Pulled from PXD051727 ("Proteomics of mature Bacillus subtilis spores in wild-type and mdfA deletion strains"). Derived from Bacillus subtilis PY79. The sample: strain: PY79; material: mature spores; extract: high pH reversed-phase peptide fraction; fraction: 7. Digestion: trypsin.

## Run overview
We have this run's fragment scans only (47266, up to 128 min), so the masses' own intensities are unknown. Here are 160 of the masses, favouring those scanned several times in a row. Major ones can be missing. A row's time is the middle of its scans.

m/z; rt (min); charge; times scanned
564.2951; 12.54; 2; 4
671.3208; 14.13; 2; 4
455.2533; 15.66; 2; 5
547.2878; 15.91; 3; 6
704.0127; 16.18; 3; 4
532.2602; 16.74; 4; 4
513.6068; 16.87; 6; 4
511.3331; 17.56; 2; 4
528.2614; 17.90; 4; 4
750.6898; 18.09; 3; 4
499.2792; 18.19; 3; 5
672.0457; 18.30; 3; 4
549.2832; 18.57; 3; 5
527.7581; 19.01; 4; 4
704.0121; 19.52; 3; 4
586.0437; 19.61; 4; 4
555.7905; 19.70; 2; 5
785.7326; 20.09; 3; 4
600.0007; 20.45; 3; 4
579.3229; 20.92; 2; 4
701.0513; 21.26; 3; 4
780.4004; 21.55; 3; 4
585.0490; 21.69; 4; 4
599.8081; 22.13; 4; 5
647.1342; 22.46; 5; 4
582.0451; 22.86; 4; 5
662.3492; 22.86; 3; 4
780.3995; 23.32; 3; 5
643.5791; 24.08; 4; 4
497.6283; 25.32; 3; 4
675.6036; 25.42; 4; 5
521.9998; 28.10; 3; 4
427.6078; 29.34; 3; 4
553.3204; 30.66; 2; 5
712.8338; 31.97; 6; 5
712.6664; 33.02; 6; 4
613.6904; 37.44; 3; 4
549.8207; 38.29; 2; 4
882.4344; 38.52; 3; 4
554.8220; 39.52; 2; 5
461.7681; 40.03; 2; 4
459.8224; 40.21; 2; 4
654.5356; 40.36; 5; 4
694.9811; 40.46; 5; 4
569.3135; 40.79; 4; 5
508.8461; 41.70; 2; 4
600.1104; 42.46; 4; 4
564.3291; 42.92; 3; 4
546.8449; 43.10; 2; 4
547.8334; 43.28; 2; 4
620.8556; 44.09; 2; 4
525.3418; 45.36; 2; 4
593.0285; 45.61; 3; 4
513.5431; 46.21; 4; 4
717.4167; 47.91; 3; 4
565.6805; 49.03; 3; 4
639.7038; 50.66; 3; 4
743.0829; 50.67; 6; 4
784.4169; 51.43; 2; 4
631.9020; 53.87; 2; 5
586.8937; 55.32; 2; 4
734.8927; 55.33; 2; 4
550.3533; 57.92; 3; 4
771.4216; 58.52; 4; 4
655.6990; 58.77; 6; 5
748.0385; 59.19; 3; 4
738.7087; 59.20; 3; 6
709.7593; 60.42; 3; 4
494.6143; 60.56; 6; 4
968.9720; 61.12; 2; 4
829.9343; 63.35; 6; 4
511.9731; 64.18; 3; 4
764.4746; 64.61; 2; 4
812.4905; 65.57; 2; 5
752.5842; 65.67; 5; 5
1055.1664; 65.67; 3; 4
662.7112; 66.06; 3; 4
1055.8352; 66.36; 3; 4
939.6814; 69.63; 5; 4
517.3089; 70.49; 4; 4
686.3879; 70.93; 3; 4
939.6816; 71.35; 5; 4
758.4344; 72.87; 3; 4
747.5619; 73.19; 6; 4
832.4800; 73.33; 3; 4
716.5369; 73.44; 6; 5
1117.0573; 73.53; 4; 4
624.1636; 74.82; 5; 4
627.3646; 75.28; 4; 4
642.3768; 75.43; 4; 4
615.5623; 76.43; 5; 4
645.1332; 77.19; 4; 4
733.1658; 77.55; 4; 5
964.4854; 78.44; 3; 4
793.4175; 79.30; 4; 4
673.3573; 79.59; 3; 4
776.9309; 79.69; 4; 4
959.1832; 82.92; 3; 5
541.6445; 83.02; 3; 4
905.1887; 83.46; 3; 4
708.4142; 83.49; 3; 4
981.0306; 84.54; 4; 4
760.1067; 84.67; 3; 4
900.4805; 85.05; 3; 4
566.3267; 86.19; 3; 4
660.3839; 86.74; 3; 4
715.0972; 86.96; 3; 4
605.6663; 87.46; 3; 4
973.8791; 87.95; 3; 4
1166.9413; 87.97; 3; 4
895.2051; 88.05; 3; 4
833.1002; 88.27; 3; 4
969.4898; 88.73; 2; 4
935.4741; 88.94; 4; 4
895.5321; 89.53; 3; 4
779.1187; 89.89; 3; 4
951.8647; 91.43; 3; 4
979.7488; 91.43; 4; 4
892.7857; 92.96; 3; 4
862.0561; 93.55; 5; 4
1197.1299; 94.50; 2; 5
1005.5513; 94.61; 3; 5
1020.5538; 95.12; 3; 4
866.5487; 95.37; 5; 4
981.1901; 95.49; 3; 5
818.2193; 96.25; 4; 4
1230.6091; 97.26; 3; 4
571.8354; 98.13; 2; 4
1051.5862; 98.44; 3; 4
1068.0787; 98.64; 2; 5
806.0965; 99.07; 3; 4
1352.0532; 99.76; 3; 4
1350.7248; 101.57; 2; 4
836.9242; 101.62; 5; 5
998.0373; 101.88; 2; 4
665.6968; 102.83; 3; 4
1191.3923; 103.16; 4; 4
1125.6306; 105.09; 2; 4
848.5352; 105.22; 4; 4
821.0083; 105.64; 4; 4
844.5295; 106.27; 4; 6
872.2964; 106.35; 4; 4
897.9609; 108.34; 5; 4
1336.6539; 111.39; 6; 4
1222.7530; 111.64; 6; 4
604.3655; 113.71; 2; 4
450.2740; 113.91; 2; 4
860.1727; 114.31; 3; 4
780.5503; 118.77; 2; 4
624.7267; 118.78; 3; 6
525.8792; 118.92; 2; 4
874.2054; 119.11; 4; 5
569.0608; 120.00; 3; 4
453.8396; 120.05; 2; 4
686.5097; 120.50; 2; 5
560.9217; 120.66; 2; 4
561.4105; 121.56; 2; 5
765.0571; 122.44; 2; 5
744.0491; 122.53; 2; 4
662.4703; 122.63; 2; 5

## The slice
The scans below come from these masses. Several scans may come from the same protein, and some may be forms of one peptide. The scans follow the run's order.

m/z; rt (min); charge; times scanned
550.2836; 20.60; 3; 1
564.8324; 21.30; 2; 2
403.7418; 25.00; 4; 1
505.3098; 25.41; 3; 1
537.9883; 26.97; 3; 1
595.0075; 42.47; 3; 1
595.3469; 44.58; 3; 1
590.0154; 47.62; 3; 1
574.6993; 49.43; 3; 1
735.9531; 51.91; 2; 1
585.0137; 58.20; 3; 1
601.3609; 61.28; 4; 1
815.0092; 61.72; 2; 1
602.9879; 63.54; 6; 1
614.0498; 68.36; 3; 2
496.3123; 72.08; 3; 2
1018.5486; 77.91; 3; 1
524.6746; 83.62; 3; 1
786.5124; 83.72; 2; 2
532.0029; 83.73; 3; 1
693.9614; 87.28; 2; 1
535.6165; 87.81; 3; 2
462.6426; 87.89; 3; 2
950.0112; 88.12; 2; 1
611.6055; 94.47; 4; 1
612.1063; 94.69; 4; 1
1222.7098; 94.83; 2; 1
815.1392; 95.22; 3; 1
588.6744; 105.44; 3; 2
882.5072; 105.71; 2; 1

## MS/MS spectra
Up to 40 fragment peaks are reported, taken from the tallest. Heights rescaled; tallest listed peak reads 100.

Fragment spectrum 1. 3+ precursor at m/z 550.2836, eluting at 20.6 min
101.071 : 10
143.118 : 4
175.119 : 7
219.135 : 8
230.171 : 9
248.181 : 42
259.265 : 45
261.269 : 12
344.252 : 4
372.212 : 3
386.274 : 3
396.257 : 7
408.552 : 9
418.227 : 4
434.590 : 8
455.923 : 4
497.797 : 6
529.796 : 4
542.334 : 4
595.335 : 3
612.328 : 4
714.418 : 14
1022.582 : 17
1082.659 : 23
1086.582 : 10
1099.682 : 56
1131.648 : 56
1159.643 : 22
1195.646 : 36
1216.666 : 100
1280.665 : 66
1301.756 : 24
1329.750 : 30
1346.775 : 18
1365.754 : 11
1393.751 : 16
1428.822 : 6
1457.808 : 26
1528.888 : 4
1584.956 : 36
Fragment ions: none
Plausible peptides: unknown

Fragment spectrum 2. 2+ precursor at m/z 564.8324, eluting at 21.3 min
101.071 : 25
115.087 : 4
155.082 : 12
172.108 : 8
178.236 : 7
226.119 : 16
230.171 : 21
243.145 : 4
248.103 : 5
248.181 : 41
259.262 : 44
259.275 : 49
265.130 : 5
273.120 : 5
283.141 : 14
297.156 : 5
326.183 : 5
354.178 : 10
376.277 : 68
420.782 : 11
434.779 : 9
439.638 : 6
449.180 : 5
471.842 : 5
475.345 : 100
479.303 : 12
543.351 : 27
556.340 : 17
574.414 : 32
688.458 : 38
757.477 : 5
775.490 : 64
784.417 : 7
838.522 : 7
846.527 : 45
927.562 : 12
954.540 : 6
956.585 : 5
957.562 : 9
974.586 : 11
Fragment ions: 376.277 -> y_1 +K(tmt) | 475.345 -> y_2 +V | 574.414 -> y_3 +V | 688.458 -> y_4 +N | 775.490 -> y_5 +S | 846.527 -> y_6 +A | 974.586 -> y_7 +Q | 155.082 -> b_2 +GP | 283.141 -> b_3 +Q | 354.178 -> b_4 +A | 757.477 -> y_5-H2O | 957.562 -> y_7-NH3 | 265.130 -> b_3-H2O | 326.183 -> a_4 | 226.119 -> internal-PQ | 273.120 -> internal-ASN | 297.156 -> internal-PQA | 101.071 -> Q immonium | 230.171 -> cleaved tag
Plausible peptides:
#1 GPQASNVVK(tmt), probability 99%

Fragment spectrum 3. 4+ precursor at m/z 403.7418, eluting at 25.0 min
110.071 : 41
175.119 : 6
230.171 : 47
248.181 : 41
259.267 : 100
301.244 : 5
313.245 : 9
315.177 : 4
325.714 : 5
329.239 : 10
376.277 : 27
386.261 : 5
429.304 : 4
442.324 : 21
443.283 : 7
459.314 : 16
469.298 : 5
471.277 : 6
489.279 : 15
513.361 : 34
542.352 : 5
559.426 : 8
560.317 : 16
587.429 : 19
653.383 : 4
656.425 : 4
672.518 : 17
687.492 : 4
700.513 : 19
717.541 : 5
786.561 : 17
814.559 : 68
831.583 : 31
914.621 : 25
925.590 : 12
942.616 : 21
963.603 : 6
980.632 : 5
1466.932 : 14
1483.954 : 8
Fragment ions: 376.277 -> y_1 +K(tmt) | 587.429 -> b_1 +(tmt)-K(tmt) | 700.513 -> b_2 +I | 814.559 -> b_3 +N | 942.616 -> b_4 +Q | 459.314 -> y_2-CH4SO | 925.590 -> b_4-NH3 | 672.518 -> a_2 | 786.561 -> a_3 | 914.621 -> a_4 | 230.171 -> cleaved tag
Plausible peptides:
#1 (tmt)-K(tmt)INQM(ox)M(ox)K(tmt), probability 99%

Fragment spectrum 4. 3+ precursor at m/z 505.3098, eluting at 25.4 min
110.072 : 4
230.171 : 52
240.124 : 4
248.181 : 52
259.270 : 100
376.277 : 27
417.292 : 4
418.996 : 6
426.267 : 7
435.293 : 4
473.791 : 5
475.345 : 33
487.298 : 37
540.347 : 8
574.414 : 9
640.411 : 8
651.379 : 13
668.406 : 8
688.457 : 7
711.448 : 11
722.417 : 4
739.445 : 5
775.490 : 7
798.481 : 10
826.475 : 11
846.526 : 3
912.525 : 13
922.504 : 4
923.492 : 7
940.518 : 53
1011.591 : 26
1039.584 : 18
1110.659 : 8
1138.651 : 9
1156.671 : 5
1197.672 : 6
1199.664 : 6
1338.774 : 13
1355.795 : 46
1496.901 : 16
Relative to scan 2, the neutral mass is about 385.26 Da heavier. The peaks in common include scan 2's y_1, y_2, y_3, y_4, y_5 and y_6. Shifted by that mass: that scan's b_2 to 540.347 (b_3 here), b_3 to 668.406 (b_4 here), b_4 to 739.445 (b_5 here).
Fragment ions: 376.277 -> y_1 +K(tmt) | 475.345 -> y_2 +V | 574.414 -> y_3 +V | 688.457 -> y_4 +N | 775.490 -> y_5 +S | 846.526 -> y_6 +A | 540.347 -> b_3 +(tmt)-RGP | 668.406 -> b_4 +Q | 739.445 -> b_5 +A | 826.475 -> b_6 +S | 940.518 -> b_7 +N | 1039.584 -> b_8 +V | 1138.651 -> b_9 +V | 1110.659 -> y_9-H2O | 426.267 -> b_2-NH3 | 651.379 -> b_4-NH3 | 722.417 -> b_5-NH3 | 922.504 -> b_7-H2O | 923.492 -> b_7-NH3 | 640.411 -> a_4 | 711.448 -> a_5 | 798.481 -> a_6 | 912.525 -> a_7 | 1011.591 -> a_8 | 230.171 -> cleaved tag
Plausible peptides:
#1 (tmt)-RGPQASNVVK(tmt), probability 99%

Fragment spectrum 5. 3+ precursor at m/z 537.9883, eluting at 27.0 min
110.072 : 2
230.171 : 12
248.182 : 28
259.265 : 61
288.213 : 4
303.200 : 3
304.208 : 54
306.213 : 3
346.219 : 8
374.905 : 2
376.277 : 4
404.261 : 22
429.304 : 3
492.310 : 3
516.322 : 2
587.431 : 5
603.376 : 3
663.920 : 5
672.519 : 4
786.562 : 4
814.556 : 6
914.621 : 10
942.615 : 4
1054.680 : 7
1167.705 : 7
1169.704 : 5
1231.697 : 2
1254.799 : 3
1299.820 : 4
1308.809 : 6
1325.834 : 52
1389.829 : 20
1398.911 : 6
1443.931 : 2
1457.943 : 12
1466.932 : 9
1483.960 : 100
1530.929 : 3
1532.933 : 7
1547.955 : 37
Same neutral mass as scan 3, at another charge, but 2 min later. Shared peaks include that scan's b_1, b_3, b_4 and y_1.
Fragment ions: 376.277 -> y_1 +K(tmt) | 587.431 -> b_1 +(tmt)-K(tmt) | 814.556 -> b_3 +IN | 942.615 -> b_4 +Q | 672.519 -> a_2 | 786.562 -> a_3 | 914.621 -> a_4 | 230.171 -> cleaved tag
Plausible peptides:
#1 (tmt)-K(tmt)INQM(ox)M(ox)K(tmt), probability 90%

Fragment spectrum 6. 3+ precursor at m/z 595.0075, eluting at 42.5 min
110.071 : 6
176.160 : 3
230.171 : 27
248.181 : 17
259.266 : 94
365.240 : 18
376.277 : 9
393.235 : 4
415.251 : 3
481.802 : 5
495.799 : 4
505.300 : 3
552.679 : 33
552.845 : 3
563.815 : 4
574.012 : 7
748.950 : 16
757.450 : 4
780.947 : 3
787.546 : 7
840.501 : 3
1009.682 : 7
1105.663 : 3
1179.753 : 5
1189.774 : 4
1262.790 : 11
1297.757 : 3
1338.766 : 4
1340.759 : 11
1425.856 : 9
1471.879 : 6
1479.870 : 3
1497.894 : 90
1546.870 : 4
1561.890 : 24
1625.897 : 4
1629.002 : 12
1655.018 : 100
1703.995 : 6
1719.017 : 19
Fragment ions: 376.277 -> y_1 +K(tmt) | 1009.682 -> y_4 +YLK(tmt) | 415.251 -> y_6^3+ +M(ox)S | 393.235 -> b_1 +(tmt)-Y | 1179.753 -> y_6-CH4SO | 365.240 -> a_1 | 230.171 -> cleaved tag
Plausible peptides:
#1 (tmt)-YM(ox)M(ox)SYLK(tmt)K(tmt), probability 45%

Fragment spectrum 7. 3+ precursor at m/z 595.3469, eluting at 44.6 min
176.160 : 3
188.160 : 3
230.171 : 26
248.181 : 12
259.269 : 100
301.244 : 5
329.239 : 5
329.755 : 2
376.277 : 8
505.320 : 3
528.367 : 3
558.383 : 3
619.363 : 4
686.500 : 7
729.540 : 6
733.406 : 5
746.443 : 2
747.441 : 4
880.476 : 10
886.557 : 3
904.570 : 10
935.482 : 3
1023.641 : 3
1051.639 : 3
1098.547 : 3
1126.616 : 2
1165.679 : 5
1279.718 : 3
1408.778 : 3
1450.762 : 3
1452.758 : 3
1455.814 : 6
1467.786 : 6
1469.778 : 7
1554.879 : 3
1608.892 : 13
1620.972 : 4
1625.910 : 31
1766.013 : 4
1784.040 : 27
Fragment ions: 376.277 -> y_1 +K(tmt) | 505.320 -> y_2 +E | 619.363 -> y_3 +N | 733.406 -> y_4 +N | 880.476 -> y_5 +F | 1098.547 -> y_6 +W(diox) | 1455.814 -> y_7 +K(tmt) | 329.239 -> b_1 +(tmt)-V | 686.500 -> b_2 +K(tmt) | 904.570 -> b_3 +W(diox) | 1051.639 -> b_4 +F | 1165.679 -> b_5 +N | 1279.718 -> b_6 +N | 1408.778 -> b_7 +E | 886.557 -> b_3-H2O | 301.244 -> a_1 | 1023.641 -> a_4 | 1784.040 -> parent | 230.171 -> cleaved tag
Plausible peptides:
#1 (tmt)-VK(tmt)W(diox)FNNEK(tmt), probability 90%

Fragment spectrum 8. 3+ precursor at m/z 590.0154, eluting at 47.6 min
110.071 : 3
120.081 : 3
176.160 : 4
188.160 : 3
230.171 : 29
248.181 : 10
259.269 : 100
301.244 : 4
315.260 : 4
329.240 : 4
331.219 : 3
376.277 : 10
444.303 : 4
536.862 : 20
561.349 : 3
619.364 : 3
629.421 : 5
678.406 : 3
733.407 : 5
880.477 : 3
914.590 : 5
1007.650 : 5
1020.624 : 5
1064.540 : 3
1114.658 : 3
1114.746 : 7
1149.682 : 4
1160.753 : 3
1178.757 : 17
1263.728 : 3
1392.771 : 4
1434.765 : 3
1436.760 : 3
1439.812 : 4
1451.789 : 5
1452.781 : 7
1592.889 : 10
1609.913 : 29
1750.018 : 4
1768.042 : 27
Fragment ions: 376.277 -> y_1 +K(tmt) | 619.364 -> y_3 +NE | 733.407 -> y_4 +N | 880.477 -> y_5 +F | 1439.812 -> y_7 +K(tmt)W(ox) | 329.240 -> b_1 +(tmt)-V | 1149.682 -> b_5 | 1263.728 -> b_6 +N | 1392.771 -> b_7 +E | 1064.540 -> y_6-H2O | 301.244 -> a_1 | 1768.042 -> parent | 120.081 -> F immonium | 230.171 -> cleaved tag
Plausible peptides:
#1 (tmt)-VK(tmt)W(ox)FNNEK(tmt), probability 40%

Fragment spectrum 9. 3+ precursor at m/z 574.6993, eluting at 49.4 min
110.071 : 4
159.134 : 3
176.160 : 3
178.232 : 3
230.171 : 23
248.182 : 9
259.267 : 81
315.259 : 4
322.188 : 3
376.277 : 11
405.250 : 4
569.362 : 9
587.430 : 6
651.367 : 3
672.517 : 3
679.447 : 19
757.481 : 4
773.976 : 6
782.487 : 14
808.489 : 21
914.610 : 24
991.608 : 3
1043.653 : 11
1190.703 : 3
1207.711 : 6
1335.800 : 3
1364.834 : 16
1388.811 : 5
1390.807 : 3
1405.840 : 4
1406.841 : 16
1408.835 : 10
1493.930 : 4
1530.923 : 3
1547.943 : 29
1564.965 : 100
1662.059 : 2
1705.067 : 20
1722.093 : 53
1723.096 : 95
Fragment ions: 376.277 -> y_1 +K(tmt) | 679.447 -> y_3 +FR | 808.489 -> y_4 +E | 587.430 -> b_1 +(tmt)-K(tmt) | 914.610 -> b_4 +LVD | 1043.653 -> b_5 +E | 672.517 -> a_2 | 1722.093 -> parent | 230.171 -> cleaved tag | 1723.096 -> parent isotope
Plausible peptides:
#1 (tmt)-K(tmt)LVDEFRK(tmt), probability 99%

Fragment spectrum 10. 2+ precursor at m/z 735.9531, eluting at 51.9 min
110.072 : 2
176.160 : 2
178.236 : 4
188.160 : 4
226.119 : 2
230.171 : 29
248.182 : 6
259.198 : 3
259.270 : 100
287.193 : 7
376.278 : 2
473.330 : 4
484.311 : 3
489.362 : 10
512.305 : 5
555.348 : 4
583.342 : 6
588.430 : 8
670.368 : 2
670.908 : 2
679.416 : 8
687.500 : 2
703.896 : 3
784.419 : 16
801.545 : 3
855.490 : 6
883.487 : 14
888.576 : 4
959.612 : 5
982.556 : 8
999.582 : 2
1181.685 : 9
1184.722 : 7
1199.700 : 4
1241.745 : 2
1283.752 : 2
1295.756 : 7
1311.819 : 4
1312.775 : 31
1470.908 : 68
Fragment ions: 489.362 -> y_2 +K(tmt)L | 588.430 -> y_3 +V | 687.500 -> y_4 +V | 801.545 -> y_5 +N | 888.576 -> y_6 +S | 959.612 -> y_7 +A | 1184.722 -> y_9 +PQ | 287.193 -> b_1 +(tmt)-G | 512.305 -> b_3 +PQ | 583.342 -> b_4 +A | 784.419 -> b_6 +SN | 883.487 -> b_7 +V | 982.556 -> b_8 +V | 259.198 -> a_1 | 484.311 -> a_3 | 555.348 -> a_4 | 855.490 -> a_7 | 1470.908 -> parent | 230.171 -> cleaved tag
Plausible peptides:
#1 (tmt)-GPQASNVVK(tmt)L, probability 99%

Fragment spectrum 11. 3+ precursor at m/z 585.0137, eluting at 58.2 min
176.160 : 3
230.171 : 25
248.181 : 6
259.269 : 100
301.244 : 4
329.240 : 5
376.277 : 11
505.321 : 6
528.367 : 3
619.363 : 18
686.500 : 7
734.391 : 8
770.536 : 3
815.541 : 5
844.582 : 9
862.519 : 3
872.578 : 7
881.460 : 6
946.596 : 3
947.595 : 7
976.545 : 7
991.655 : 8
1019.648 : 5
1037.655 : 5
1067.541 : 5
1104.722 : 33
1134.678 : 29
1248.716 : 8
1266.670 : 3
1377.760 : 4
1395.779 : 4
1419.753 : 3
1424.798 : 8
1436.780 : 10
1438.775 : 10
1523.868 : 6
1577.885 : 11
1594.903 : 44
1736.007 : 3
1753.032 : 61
Against scan 7, the neutral mass is about 31.00 Da lighter. Shared peaks include scan 7's b_1, b_2, y_1, y_2 and y_3. Moved by the same mass: scan 7's b_5 to 1134.678, b_6 to 1248.716, b_7 to 1377.760, y_6 to 1067.541, y_7 to 1424.798.
Fragment ions: 376.277 -> y_1 +K(tmt) | 505.321 -> y_2 +E | 619.363 -> y_3 +N | 734.391 -> y_4 +N(deam) | 881.460 -> y_5 +F | 1067.541 -> y_6 +W | 1424.798 -> y_7 +K(tmt) | 329.240 -> b_1 +(tmt)-V | 686.500 -> b_2 +K(tmt) | 872.578 -> b_3 +W | 1019.648 -> b_4 +F | 1134.678 -> b_5 +N(deam) | 1248.716 -> b_6 +N | 1377.760 -> b_7 +E | 301.244 -> a_1 | 844.582 -> a_3 | 991.655 -> a_4 | 1753.032 -> parent | 230.171 -> cleaved tag
Plausible peptides:
#1 (tmt)-VK(tmt)WFN(deam)NEK(tmt), probability 99%

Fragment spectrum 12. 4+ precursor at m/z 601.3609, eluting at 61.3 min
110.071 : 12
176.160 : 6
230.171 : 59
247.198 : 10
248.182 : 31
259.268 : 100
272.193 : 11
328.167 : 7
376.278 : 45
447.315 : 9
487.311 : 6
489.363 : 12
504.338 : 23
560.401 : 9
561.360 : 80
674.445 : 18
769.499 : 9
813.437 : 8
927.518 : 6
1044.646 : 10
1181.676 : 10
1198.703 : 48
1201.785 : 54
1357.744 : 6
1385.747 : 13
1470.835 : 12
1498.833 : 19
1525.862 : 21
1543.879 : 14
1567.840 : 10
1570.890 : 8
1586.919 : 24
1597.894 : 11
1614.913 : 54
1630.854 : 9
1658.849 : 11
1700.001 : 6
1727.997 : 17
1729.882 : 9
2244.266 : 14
Fragment ions: none
Plausible peptides: not identified

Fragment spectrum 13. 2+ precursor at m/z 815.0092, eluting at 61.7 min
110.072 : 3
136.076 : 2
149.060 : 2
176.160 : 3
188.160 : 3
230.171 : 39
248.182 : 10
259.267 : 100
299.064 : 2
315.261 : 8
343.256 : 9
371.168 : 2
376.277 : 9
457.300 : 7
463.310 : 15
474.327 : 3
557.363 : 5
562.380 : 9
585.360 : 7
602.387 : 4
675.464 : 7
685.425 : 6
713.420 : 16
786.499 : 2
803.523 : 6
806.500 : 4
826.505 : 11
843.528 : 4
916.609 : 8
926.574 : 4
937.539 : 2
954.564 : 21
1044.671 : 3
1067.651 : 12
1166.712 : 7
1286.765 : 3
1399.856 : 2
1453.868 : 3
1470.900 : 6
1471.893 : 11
Fragment ions: 376.277 -> y_1 +K(tmt) | 463.310 -> y_2 +S | 562.380 -> y_3 +V | 675.464 -> y_4 +L | 803.523 -> y_5 +Q | 916.609 -> y_6 +L | 1044.671 -> y_7 +Q | 1286.765 -> y_9 +NQ | 343.256 -> b_1 +(tmt)-I | 457.300 -> b_2 +N | 585.360 -> b_3 +Q | 713.420 -> b_4 +Q | 826.505 -> b_5 +L | 954.564 -> b_6 +Q | 1067.651 -> b_7 +L | 1166.712 -> b_8 +V | 786.499 -> y_5-NH3 | 937.539 -> b_6-NH3 | 315.261 -> a_1 | 557.363 -> a_3 | 685.425 -> a_4 | 926.574 -> a_6 | 806.500 -> parent-NH3^2+ | 371.168 -> internal-NQQ | 230.171 -> cleaved tag
Plausible peptides:
#1 (tmt)-INQQLQLVSK(tmt), probability 99%

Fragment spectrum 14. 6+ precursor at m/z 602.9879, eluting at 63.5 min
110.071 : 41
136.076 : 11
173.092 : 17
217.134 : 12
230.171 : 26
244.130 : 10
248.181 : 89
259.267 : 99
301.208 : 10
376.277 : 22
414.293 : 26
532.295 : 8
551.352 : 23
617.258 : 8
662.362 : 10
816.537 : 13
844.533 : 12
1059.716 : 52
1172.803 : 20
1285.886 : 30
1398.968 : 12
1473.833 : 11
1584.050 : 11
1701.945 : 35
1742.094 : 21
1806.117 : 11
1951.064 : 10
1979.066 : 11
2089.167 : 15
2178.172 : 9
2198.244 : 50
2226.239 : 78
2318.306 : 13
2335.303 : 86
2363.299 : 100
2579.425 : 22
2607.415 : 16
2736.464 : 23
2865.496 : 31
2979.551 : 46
Fragment ions: none
Plausible peptides: unidentified

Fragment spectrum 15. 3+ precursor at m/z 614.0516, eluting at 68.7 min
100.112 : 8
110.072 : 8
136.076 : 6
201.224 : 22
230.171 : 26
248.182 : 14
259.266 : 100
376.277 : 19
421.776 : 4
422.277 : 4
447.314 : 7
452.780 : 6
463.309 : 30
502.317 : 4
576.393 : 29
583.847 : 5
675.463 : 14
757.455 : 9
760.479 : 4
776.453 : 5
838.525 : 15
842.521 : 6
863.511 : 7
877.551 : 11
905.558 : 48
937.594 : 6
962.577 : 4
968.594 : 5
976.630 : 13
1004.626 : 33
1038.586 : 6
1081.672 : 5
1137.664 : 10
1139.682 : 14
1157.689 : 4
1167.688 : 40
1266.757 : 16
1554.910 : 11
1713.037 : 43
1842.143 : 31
Fragment ions: 376.277 -> y_1 +K(tmt) | 447.314 -> y_2 +A | 760.479 -> y_5 +AEL | 757.455 -> b_5 | 230.171 -> cleaved tag
Plausible peptides:
#1 (tmt)-RVSANLPLAELAK(tmt), probability 90%

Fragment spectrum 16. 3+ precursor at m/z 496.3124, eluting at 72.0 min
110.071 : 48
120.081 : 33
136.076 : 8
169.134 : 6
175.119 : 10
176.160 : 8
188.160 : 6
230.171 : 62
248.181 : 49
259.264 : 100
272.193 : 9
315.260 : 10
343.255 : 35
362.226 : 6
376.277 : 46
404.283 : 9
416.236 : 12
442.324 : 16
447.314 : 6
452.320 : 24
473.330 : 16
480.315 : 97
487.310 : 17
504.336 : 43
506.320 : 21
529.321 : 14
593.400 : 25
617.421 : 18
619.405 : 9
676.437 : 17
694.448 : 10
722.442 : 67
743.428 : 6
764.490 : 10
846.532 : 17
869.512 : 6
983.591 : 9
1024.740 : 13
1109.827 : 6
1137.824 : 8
Fragment ions: 376.277 -> y_1 +K(tmt) | 504.336 -> y_2 +Q | 617.421 -> y_3 +L | 764.490 -> y_4 +F | 343.255 -> b_1 +(tmt)-L | 480.315 -> b_2 +H | 593.400 -> b_3 +L | 722.442 -> b_4 +E | 869.512 -> b_5 +F | 487.310 -> y_2-NH3 | 315.260 -> a_1 | 452.320 -> a_2 | 694.448 -> a_4 | 110.071 -> H immonium | 120.081 -> F immonium | 230.171 -> cleaved tag
Plausible peptides:
#1 (tmt)-LHLEFLQK(tmt) as its M+1 isotope, probability 99%

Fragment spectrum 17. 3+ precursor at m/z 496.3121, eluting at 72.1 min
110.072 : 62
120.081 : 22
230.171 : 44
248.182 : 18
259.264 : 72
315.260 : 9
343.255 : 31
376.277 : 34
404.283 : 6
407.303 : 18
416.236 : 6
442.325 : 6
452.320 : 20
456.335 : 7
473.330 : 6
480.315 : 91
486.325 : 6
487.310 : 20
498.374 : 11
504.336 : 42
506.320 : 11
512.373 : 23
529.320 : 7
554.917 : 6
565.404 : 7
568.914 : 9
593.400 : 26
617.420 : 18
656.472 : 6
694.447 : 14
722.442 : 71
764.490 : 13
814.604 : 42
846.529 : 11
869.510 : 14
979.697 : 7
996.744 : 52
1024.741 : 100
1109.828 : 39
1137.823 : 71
Fragment ions: 376.277 -> y_1 +K(tmt) | 504.336 -> y_2 +Q | 617.420 -> y_3 +L | 764.490 -> y_4 +F | 343.255 -> b_1 +(tmt)-L | 480.315 -> b_2 +H | 593.400 -> b_3 +L | 722.442 -> b_4 +E | 869.510 -> b_5 +F | 486.325 -> y_2-H2O | 487.310 -> y_2-NH3 | 315.260 -> a_1 | 452.320 -> a_2 | 565.404 -> a_3 | 694.447 -> a_4 | 110.072 -> H immonium | 120.081 -> F immonium | 230.171 -> cleaved tag
Plausible peptides:
#1 (tmt)-LHLEFLQK(tmt) as its M+1 isotope, probability 99%

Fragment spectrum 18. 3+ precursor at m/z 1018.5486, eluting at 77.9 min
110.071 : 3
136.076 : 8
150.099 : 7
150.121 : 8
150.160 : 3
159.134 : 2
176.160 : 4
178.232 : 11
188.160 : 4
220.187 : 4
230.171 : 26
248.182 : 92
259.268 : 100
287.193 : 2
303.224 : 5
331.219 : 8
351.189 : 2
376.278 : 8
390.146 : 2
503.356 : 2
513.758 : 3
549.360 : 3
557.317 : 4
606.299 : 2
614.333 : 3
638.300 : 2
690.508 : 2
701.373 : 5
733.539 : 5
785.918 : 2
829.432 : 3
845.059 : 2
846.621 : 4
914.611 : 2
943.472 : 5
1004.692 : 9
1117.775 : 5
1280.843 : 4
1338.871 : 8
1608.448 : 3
Fragment ions: 376.278 -> y_1 +K(tmt) | 733.539 -> y_2 +K(tmt) | 846.621 -> y_3 +L | 1004.692 -> y_5 +SA | 1117.775 -> y_6 +L | 1280.843 -> y_7 +Y | 331.219 -> b_1 +(tmt)-T | 557.317 -> b_3 +PE | 614.333 -> b_4 +G | 701.373 -> b_5 +S | 829.432 -> b_6 +Q | 943.472 -> b_7 +N | 303.224 -> a_1 | 136.076 -> Y immonium | 230.171 -> cleaved tag
Plausible peptides:
#1 (tmt)-TPEGSQNM(ox)QGLYYGYLSALK(tmt)K(tmt) as its M+2 isotope, probability 90%
#2 (tmt)-TPEGSQNM(ox)Q(deam)GLYYGYLSALK(tmt)K(tmt) as its M+1 isotope, probability 10%
Deamidation and a 13C precursor both add about 1 Da.

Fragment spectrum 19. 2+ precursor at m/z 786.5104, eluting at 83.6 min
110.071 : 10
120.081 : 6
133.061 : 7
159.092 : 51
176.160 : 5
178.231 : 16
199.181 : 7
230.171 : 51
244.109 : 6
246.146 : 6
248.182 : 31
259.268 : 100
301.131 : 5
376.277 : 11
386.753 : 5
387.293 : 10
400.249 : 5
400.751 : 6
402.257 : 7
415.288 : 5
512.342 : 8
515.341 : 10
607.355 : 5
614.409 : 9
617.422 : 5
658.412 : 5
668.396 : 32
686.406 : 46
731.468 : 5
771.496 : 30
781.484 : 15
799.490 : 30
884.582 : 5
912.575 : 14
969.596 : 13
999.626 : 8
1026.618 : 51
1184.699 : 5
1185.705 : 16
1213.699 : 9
Fragment ions: 376.277 -> y_1 +K(tmt) | 617.422 -> y_3 +LQ | 402.257 -> b_2 +(tmt)-TA | 515.341 -> b_3 +L | 614.409 -> b_4 +V | 230.171 -> cleaved tag
Plausible peptides:
#1 (tmt)-TALVIIDLQK(tmt), probability 90%

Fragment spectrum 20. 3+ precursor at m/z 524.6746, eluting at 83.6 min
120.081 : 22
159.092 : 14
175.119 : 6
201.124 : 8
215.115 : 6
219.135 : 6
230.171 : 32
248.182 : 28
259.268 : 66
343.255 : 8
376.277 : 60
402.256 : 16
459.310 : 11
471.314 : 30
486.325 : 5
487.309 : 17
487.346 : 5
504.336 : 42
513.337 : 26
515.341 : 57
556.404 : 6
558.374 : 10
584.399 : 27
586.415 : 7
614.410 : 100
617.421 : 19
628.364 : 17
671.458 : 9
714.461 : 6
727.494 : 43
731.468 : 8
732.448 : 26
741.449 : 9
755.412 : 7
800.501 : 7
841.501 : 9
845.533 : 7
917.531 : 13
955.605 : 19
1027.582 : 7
Same neutral mass as scan 19, at another charge and at about the same time. Recurring here: that scan's b_2, b_3, b_4, y_1 and y_3.
Fragment ions: 376.277 -> y_1 +K(tmt) | 504.336 -> y_2 +Q | 617.421 -> y_3 +L | 732.448 -> y_4 +D | 845.533 -> y_5 +I | 402.256 -> b_2 +(tmt)-TA | 515.341 -> b_3 +L | 614.410 -> b_4 +V | 727.494 -> b_5 +I | 955.605 -> b_7 +ID | 486.325 -> y_2-H2O | 487.309 -> y_2-NH3 | 487.346 -> a_3 | 586.415 -> a_4 | 230.171 -> cleaved tag
Plausible peptides:
#1 (tmt)-TALVIIDLQK(tmt), probability 99%

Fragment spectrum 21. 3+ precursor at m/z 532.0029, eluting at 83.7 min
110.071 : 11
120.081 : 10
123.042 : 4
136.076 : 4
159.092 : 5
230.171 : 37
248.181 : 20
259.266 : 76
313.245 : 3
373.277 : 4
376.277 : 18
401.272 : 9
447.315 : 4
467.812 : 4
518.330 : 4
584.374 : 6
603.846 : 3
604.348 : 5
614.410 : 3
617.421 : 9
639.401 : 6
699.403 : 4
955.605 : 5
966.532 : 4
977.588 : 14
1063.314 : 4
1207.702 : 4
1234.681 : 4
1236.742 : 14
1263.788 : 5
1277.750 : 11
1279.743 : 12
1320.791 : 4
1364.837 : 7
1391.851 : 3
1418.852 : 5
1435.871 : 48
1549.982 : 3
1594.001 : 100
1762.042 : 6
Fragment ions: 376.277 -> y_1 +K(tmt) | 617.421 -> y_3 +LQ | 1263.788 -> y_9 | 614.410 -> b_4 | 977.588 -> b_7 +IID(na) | 1594.001 -> parent | 230.171 -> cleaved tag
Plausible peptides:
#1 (tmt)-TALVIIDLQK(tmt) plus a sodium ion in place of a proton (+21.982 Da), site not determined, probability 30%

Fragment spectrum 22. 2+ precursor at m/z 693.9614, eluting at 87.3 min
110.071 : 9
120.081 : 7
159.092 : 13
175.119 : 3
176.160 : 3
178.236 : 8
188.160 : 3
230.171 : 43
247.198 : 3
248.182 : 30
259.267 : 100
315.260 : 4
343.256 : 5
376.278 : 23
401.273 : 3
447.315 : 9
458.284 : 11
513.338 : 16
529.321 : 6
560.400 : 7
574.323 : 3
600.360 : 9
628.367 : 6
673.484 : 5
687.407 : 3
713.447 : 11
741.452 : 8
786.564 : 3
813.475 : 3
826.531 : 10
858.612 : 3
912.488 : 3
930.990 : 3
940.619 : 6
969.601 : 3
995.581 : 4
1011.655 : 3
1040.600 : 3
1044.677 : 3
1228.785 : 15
Fragment ions: 376.278 -> y_1 +K(tmt) | 447.315 -> y_2 +A | 560.400 -> y_3 +L | 673.484 -> y_4 +L | 786.564 -> y_5 +L | 343.256 -> b_1 +(tmt)-L | 458.284 -> b_2 +D | 529.321 -> b_3 +A | 600.360 -> b_4 +A | 713.447 -> b_5 +L | 826.531 -> b_6 +L | 513.338 -> y_8-H2O^2+ | 315.260 -> a_1 | 230.171 -> cleaved tag
Plausible peptides:
#1 (tmt)-LDAALLLAK(tmt) as its M+1 isotope, probability 99%

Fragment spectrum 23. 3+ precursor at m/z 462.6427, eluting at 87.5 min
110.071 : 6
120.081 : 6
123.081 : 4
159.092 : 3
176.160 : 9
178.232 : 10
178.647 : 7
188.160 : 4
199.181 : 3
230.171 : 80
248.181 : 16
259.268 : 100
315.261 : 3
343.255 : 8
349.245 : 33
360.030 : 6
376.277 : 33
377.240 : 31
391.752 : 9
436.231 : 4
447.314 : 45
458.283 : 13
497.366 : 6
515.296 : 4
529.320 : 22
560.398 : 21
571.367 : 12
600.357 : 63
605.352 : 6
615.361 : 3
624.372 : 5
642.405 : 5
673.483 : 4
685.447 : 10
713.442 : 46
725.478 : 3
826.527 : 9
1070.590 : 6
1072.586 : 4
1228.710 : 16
Fragment ions: 376.277 -> y_1 +K(tmt) | 447.314 -> y_2 +A | 560.398 -> y_3 +L | 673.483 -> y_4 +L | 343.255 -> b_1 +(tmt)-L | 458.283 -> b_2 +D | 529.320 -> b_3 +A | 600.357 -> b_4 +A | 713.442 -> b_5 +L | 826.527 -> b_6 +L | 315.261 -> a_1 | 685.447 -> a_5 | 230.171 -> cleaved tag
Plausible peptides:
#1 (tmt)-LDAALLLAK(tmt), probability 99%

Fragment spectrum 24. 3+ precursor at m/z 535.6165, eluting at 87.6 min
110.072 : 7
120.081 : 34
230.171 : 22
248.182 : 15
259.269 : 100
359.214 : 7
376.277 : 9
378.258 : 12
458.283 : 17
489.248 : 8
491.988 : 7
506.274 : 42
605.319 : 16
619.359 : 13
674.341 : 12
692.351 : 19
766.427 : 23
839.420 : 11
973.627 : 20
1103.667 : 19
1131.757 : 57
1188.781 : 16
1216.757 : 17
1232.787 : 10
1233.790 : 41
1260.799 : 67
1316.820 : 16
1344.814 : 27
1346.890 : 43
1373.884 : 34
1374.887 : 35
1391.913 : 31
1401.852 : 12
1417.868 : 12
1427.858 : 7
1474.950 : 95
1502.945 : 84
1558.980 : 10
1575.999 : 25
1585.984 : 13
Fragment ions: 506.274 -> y_4 | 619.359 -> y_5 +L | 766.427 -> y_6 +F | 359.214 -> b_1 +(tmt)-E | 458.283 -> b_2 +V | 605.319 -> b_3 +M(ox) | 692.351 -> b_4 +S | 839.420 -> b_5 +F | 489.248 -> y_4-NH3 | 674.341 -> b_4-H2O | 120.081 -> F immonium | 230.171 -> cleaved tag
Plausible peptides:
#1 (tmt)-EVM(ox)SFFLPSFR, probability 99%

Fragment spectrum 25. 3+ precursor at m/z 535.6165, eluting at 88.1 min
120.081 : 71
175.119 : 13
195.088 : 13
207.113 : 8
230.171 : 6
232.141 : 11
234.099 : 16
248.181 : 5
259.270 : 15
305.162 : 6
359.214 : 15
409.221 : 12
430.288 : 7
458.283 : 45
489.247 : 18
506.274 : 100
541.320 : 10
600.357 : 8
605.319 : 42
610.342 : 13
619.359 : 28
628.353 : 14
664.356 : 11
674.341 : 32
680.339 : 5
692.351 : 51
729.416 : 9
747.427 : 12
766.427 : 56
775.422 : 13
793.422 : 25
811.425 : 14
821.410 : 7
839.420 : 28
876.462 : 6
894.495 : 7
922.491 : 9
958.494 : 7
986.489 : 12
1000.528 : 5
The same precursor as scan 24. Shared peaks include scan 24's b_1, b_2, b_3, b_4, b_5, y_4, y_5 and y_6.
Fragment ions: 175.119 -> y_1 +R | 409.221 -> y_3 +SF | 506.274 -> y_4 +P | 619.359 -> y_5 +L | 766.427 -> y_6 +F | 1000.528 -> y_8 +SF | 359.214 -> b_1 +(tmt)-E | 458.283 -> b_2 +V | 605.319 -> b_3 +M(ox) | 692.351 -> b_4 +S | 839.420 -> b_5 +F | 986.489 -> b_6 +F | 305.162 -> y_2-NH3 | 489.247 -> y_4-NH3 | 541.320 -> b_3-CH4SO | 628.353 -> b_4-CH4SO | 674.341 -> b_4-H2O | 775.422 -> b_5-CH4SO | 821.410 -> b_5-H2O | 922.491 -> b_6-CH4SO | 430.288 -> a_2 | 664.356 -> a_4 | 811.425 -> a_5 | 958.494 -> a_6 | 120.081 -> F immonium | 230.171 -> cleaved tag
Plausible peptides:
#1 (tmt)-EVM(ox)SFFLPSFR, probability 99%

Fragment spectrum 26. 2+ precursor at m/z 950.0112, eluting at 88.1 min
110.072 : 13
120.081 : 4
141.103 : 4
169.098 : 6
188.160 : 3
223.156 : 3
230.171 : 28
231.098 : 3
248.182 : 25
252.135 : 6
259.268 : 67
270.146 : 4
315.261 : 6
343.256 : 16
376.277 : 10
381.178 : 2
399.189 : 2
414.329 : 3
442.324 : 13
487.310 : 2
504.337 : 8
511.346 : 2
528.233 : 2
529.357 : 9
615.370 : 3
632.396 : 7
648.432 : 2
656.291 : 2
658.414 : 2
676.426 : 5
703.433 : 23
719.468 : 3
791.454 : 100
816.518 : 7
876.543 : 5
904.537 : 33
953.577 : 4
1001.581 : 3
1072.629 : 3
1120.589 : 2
Fragment ions: none
Plausible peptides: no peptide assigned

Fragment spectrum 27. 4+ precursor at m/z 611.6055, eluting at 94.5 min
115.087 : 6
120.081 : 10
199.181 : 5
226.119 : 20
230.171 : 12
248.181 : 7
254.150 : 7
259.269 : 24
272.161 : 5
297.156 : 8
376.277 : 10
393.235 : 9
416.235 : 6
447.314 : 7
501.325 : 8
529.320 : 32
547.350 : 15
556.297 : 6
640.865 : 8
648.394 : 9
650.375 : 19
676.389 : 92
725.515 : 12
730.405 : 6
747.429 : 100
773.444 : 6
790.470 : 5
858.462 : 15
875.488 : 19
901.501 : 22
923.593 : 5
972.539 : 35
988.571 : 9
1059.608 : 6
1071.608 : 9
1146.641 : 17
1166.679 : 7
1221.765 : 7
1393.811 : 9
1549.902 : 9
Fragment ions: 650.375 -> y_5 | 747.429 -> y_6 +P | 875.488 -> y_7 +Q | 988.571 -> y_8 +I | 1059.608 -> y_9 +A | 1146.641 -> y_10 +S | 416.235 -> b_2 +(tmt)-EG | 529.320 -> b_3 +I | 676.389 -> b_4 +F | 773.444 -> b_5 +P | 901.501 -> b_6 +Q | 972.539 -> b_7 +A | 1071.608 -> b_8 +V | 730.405 -> y_6-NH3 | 858.462 -> y_7-NH3 | 1166.679 -> b_9-H2O | 501.325 -> a_3 | 648.394 -> a_4 | 226.119 -> internal-PQ | 254.150 -> internal-ISA-H2O | 272.161 -> internal-ISA | 297.156 -> internal-PQA | 120.081 -> F immonium | 230.171 -> cleaved tag
Plausible peptides:
#1 (tmt)-EGIFPQAVIISAIQPPHIQR, probability 99%

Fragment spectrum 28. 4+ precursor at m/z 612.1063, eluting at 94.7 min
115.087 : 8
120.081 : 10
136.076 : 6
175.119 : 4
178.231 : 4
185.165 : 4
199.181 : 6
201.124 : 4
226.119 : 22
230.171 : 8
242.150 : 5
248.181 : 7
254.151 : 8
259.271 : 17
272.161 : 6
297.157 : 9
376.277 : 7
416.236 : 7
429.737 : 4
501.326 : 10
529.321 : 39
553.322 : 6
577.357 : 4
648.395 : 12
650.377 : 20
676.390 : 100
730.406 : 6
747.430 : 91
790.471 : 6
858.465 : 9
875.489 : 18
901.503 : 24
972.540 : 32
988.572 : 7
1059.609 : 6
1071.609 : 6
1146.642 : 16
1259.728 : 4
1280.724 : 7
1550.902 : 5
Fragment ions: 175.119 -> y_1 +R | 553.322 -> y_4 +HIQ | 650.377 -> y_5 +P | 747.430 -> y_6 +P | 875.489 -> y_7 +Q | 988.572 -> y_8 +I | 1059.609 -> y_9 +A | 1146.642 -> y_10 +S | 1259.728 -> y_11 +I | 416.236 -> b_2 +(tmt)-EG | 529.321 -> b_3 +I | 676.390 -> b_4 +F | 901.503 -> b_6 +PQ | 972.540 -> b_7 +A | 1071.609 -> b_8 +V | 730.406 -> y_6-NH3 | 858.465 -> y_7-NH3 | 429.737 -> y_7-NH3^2+ | 501.326 -> a_3 | 648.395 -> a_4 | 201.124 -> internal-IS | 226.119 -> internal-PQ | 242.150 -> internal-IQ | 254.151 -> internal-ISA-H2O | 272.161 -> internal-ISA | 297.157 -> internal-PQA | 120.081 -> F immonium | 230.171 -> cleaved tag
Plausible peptides:
#1 (tmt)-EGIFPQAVIISAIQPPHIQR as its M+2 isotope, probability 99%

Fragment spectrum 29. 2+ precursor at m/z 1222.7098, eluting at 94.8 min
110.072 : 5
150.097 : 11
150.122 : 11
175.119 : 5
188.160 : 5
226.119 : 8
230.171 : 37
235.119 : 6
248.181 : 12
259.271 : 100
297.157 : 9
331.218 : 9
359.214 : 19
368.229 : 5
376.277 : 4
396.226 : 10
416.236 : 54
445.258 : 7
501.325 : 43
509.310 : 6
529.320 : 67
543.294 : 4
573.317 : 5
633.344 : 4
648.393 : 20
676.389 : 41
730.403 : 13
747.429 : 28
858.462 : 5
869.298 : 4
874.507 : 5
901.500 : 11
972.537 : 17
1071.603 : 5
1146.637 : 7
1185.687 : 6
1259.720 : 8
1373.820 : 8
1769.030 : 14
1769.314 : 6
Fragment ions: 175.119 -> y_1 +R | 747.429 -> y_6 | 1146.637 -> y_10 | 1259.720 -> y_11 +I | 359.214 -> b_1 +(tmt)-E | 416.236 -> b_2 +G | 529.320 -> b_3 +I | 676.389 -> b_4 +F | 901.500 -> b_6 +PQ | 972.537 -> b_7 +A | 1071.603 -> b_8 +V | 633.344 -> y_5-NH3 | 730.403 -> y_6-NH3 | 858.462 -> y_7-NH3 | 331.218 -> a_1 | 501.325 -> a_3 | 648.393 -> a_4 | 226.119 -> internal-PQ | 235.119 -> internal-PH | 297.157 -> internal-PQA | 396.226 -> internal-PQAV | 445.258 -> internal-PPHI | 509.310 -> internal-PQAVI | 573.317 -> internal-PPHIQ | 110.072 -> H immonium | 230.171 -> cleaved tag
Plausible peptides:
#1 (tmt)-EGIFPQAVIISAIQPPHIQR as its M+1 isotope, probability 99%

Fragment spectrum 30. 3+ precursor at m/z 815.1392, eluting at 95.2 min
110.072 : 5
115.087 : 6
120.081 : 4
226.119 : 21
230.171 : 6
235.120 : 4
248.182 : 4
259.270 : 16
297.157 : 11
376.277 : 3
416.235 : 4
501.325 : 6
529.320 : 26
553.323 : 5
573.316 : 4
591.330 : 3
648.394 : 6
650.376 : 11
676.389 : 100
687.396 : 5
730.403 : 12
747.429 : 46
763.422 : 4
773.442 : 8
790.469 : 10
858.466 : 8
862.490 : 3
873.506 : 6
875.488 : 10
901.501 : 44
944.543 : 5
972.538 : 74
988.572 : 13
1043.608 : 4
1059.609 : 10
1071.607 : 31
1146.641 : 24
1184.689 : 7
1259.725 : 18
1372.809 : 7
The same neutral mass as scan 27, in a different charge state. Recurring here: that scan's b_7, b_8, y_5, y_6, y_7, y_8, y_9 and y_10.
Fragment ions: 553.323 -> y_4 | 650.376 -> y_5 +P | 747.429 -> y_6 +P | 875.488 -> y_7 +Q | 988.572 -> y_8 +I | 1059.609 -> y_9 +A | 1146.641 -> y_10 +S | 1259.725 -> y_11 +I | 1372.809 -> y_12 +I | 416.235 -> b_2 +(tmt)-EG | 529.320 -> b_3 +I | 676.389 -> b_4 +F | 773.442 -> b_5 +P | 901.501 -> b_6 +Q | 972.538 -> b_7 +A | 1071.607 -> b_8 +V | 1184.689 -> b_9 +I | 730.403 -> y_6-NH3 | 858.466 -> y_7-NH3 | 501.325 -> a_3 | 648.394 -> a_4 | 873.506 -> a_6 | 944.543 -> a_7 | 1043.608 -> a_8 | 226.119 -> internal-PQ | 235.120 -> internal-PH | 297.157 -> internal-PQA | 573.316 -> internal-PPHIQ | 110.072 -> H immonium | 120.081 -> F immonium | 230.171 -> cleaved tag
Plausible peptides:
#1 (tmt)-EGIFPQAVIISAIQPPHIQR, probability 99%

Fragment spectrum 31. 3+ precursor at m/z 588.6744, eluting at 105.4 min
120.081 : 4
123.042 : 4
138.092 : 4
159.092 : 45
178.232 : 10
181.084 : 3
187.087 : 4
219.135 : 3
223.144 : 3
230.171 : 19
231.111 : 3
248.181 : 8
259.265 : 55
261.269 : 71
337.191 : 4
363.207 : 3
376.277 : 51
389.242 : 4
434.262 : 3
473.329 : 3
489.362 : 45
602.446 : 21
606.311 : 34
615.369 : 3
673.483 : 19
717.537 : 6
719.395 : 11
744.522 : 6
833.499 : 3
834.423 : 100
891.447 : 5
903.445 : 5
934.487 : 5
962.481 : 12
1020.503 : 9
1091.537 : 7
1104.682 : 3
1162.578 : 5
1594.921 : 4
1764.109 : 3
Fragment ions: 376.277 -> y_1 +K(tmt) | 489.362 -> y_2 +I | 602.446 -> y_3 +L | 673.483 -> y_4 +A | 744.522 -> y_5 +A | 434.262 -> b_2 +(tmt)-GF | 606.311 -> b_4 +GD | 719.395 -> b_5 +L | 834.423 -> b_6 +D | 1020.503 -> b_7 +W | 1091.537 -> b_8 +A | 1162.578 -> b_9 +A | 120.081 -> F immonium | 159.092 -> W immonium | 230.171 -> cleaved tag
Plausible peptides:
#1 (tmt)-GFGDLDWAALIK(tmt), probability 99%

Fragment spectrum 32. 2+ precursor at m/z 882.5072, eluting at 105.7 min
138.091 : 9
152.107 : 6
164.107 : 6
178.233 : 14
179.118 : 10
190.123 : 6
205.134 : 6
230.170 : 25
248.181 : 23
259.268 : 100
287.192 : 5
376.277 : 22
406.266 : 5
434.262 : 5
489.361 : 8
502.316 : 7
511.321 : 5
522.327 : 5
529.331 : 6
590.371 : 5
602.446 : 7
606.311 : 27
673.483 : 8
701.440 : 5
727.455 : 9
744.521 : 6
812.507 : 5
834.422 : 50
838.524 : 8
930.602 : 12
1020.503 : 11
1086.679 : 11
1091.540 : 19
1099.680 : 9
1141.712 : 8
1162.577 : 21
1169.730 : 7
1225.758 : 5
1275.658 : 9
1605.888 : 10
Same neutral mass as scan 31, in a different charge state and at about the same time. The peaks in common include that scan's b_7, b_8, b_9, y_1, y_2, y_3, y_4 and y_5.
Fragment ions: 376.277 -> y_1 +K(tmt) | 489.361 -> y_2 +I | 602.446 -> y_3 +L | 673.483 -> y_4 +A | 744.521 -> y_5 +A | 930.602 -> y_6 +W | 287.192 -> b_1 +(tmt)-G | 434.262 -> b_2 +F | 606.311 -> b_4 +GD | 834.422 -> b_6 +LD | 1020.503 -> b_7 +W | 1091.540 -> b_8 +A | 1162.577 -> b_9 +A | 1275.658 -> b_10 +L | 406.266 -> a_2 | 230.170 -> cleaved tag
Plausible peptides:
#1 (tmt)-GFGDLDWAALIK(tmt), probability 99%

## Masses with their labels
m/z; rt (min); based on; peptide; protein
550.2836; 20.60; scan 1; no label; -
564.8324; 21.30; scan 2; GPQASNVVK(tmt); cspD
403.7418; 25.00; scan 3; (tmt)-K(tmt)INQM(ox)M(ox)K(tmt); yneF
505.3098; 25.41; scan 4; (tmt)-RGPQASNVVK(tmt); cspD
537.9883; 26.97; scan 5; (tmt)-K(tmt)INQM(ox)M(ox)K(tmt); yneF
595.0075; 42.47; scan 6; (tmt)-YM(ox)M(ox)SYLK(tmt)K(tmt) (only a guess); yneF, if the peptide is right
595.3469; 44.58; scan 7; (tmt)-VK(tmt)W(diox)FNNEK(tmt); cspD
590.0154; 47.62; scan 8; (tmt)-VK(tmt)W(ox)FNNEK(tmt) (only a guess); cspD, if the peptide is right
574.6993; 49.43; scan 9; (tmt)-K(tmt)LVDEFRK(tmt); ywoC
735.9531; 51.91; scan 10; (tmt)-GPQASNVVK(tmt)L; cspD
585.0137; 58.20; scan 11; (tmt)-VK(tmt)WFN(deam)NEK(tmt); cspD
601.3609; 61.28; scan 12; no label; -
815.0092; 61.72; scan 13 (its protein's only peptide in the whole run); (tmt)-INQQLQLVSK(tmt); ydgH (rests on one peptide)
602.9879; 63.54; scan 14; no label; -
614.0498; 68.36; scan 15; (tmt)-RVSANLPLAELAK(tmt); yfjR
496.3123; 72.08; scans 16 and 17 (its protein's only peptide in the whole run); (tmt)-LHLEFLQK(tmt) as its M+1 isotope; ywqB (rests on one peptide)
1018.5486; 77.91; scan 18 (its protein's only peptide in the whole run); (tmt)-TPEGSQNM(ox)QGLYYGYLSALK(tmt)K(tmt) as its M+2 isotope; ywqB (rests on one peptide)
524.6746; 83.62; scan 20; (tmt)-TALVIIDLQK(tmt); ywoC
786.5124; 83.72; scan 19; (tmt)-TALVIIDLQK(tmt); ywoC
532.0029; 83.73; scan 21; (tmt)-TALVIIDLQK(tmt) + a sodium ion in place of a proton (+21.982 Da) (site open) (only a guess); ywoC, if the peptide is right
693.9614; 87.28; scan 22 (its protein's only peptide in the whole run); (tmt)-LDAALLLAK(tmt) as its M+1 isotope; holB (rests on one peptide)
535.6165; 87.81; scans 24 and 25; (tmt)-EVM(ox)SFFLPSFR; srfAD
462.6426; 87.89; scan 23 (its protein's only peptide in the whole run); (tmt)-LDAALLLAK(tmt); holB (rests on one peptide)
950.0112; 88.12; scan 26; no label; -
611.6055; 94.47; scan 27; (tmt)-EGIFPQAVIISAIQPPHIQR; srfAD
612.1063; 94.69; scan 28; (tmt)-EGIFPQAVIISAIQPPHIQR as its M+2 isotope; srfAD
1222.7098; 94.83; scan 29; (tmt)-EGIFPQAVIISAIQPPHIQR as its M+1 isotope; srfAD
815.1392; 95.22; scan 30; (tmt)-EGIFPQAVIISAIQPPHIQR; srfAD
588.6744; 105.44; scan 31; (tmt)-GFGDLDWAALIK(tmt); yfjR
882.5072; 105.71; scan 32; (tmt)-GFGDLDWAALIK(tmt); yfjR

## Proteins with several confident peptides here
- Scans 2, 4, 7, 10 and 11: 4 peptides of Cold shock protein CspD (cspD, P51777). These scans cover residues 6-13 and 56-66 of its 66 residues. Scan 8 may belong here too.
- Scans 9, 19 and 20: 2 peptides of Uncharacterized isochorismatase family protein YwoC (ywoC, P94573). These scans cover residues 12-21 and 38-45 of its 189 residues. Scan 21 may belong here too.
- Scans 15, 31 and 32: 2 peptides of Uncharacterized oxidoreductase YfjR (yfjR, O34969). These scans cover residues 250-262 and 272-283 of its 286 residues.
- Scans 16, 17 and 18: 2 peptides of Uncharacterized protein YwqB (ywqB, P96714). These scans cover residues 157-177 and 313-320 of its 536 residues.
- Scans 24, 25, 27, 28, 29 and 30: 2 peptides of Surfactin synthase thioesterase subunit (srfAD, Q08788). These scans cover residues 102-121 and 151-161 of its 242 residues.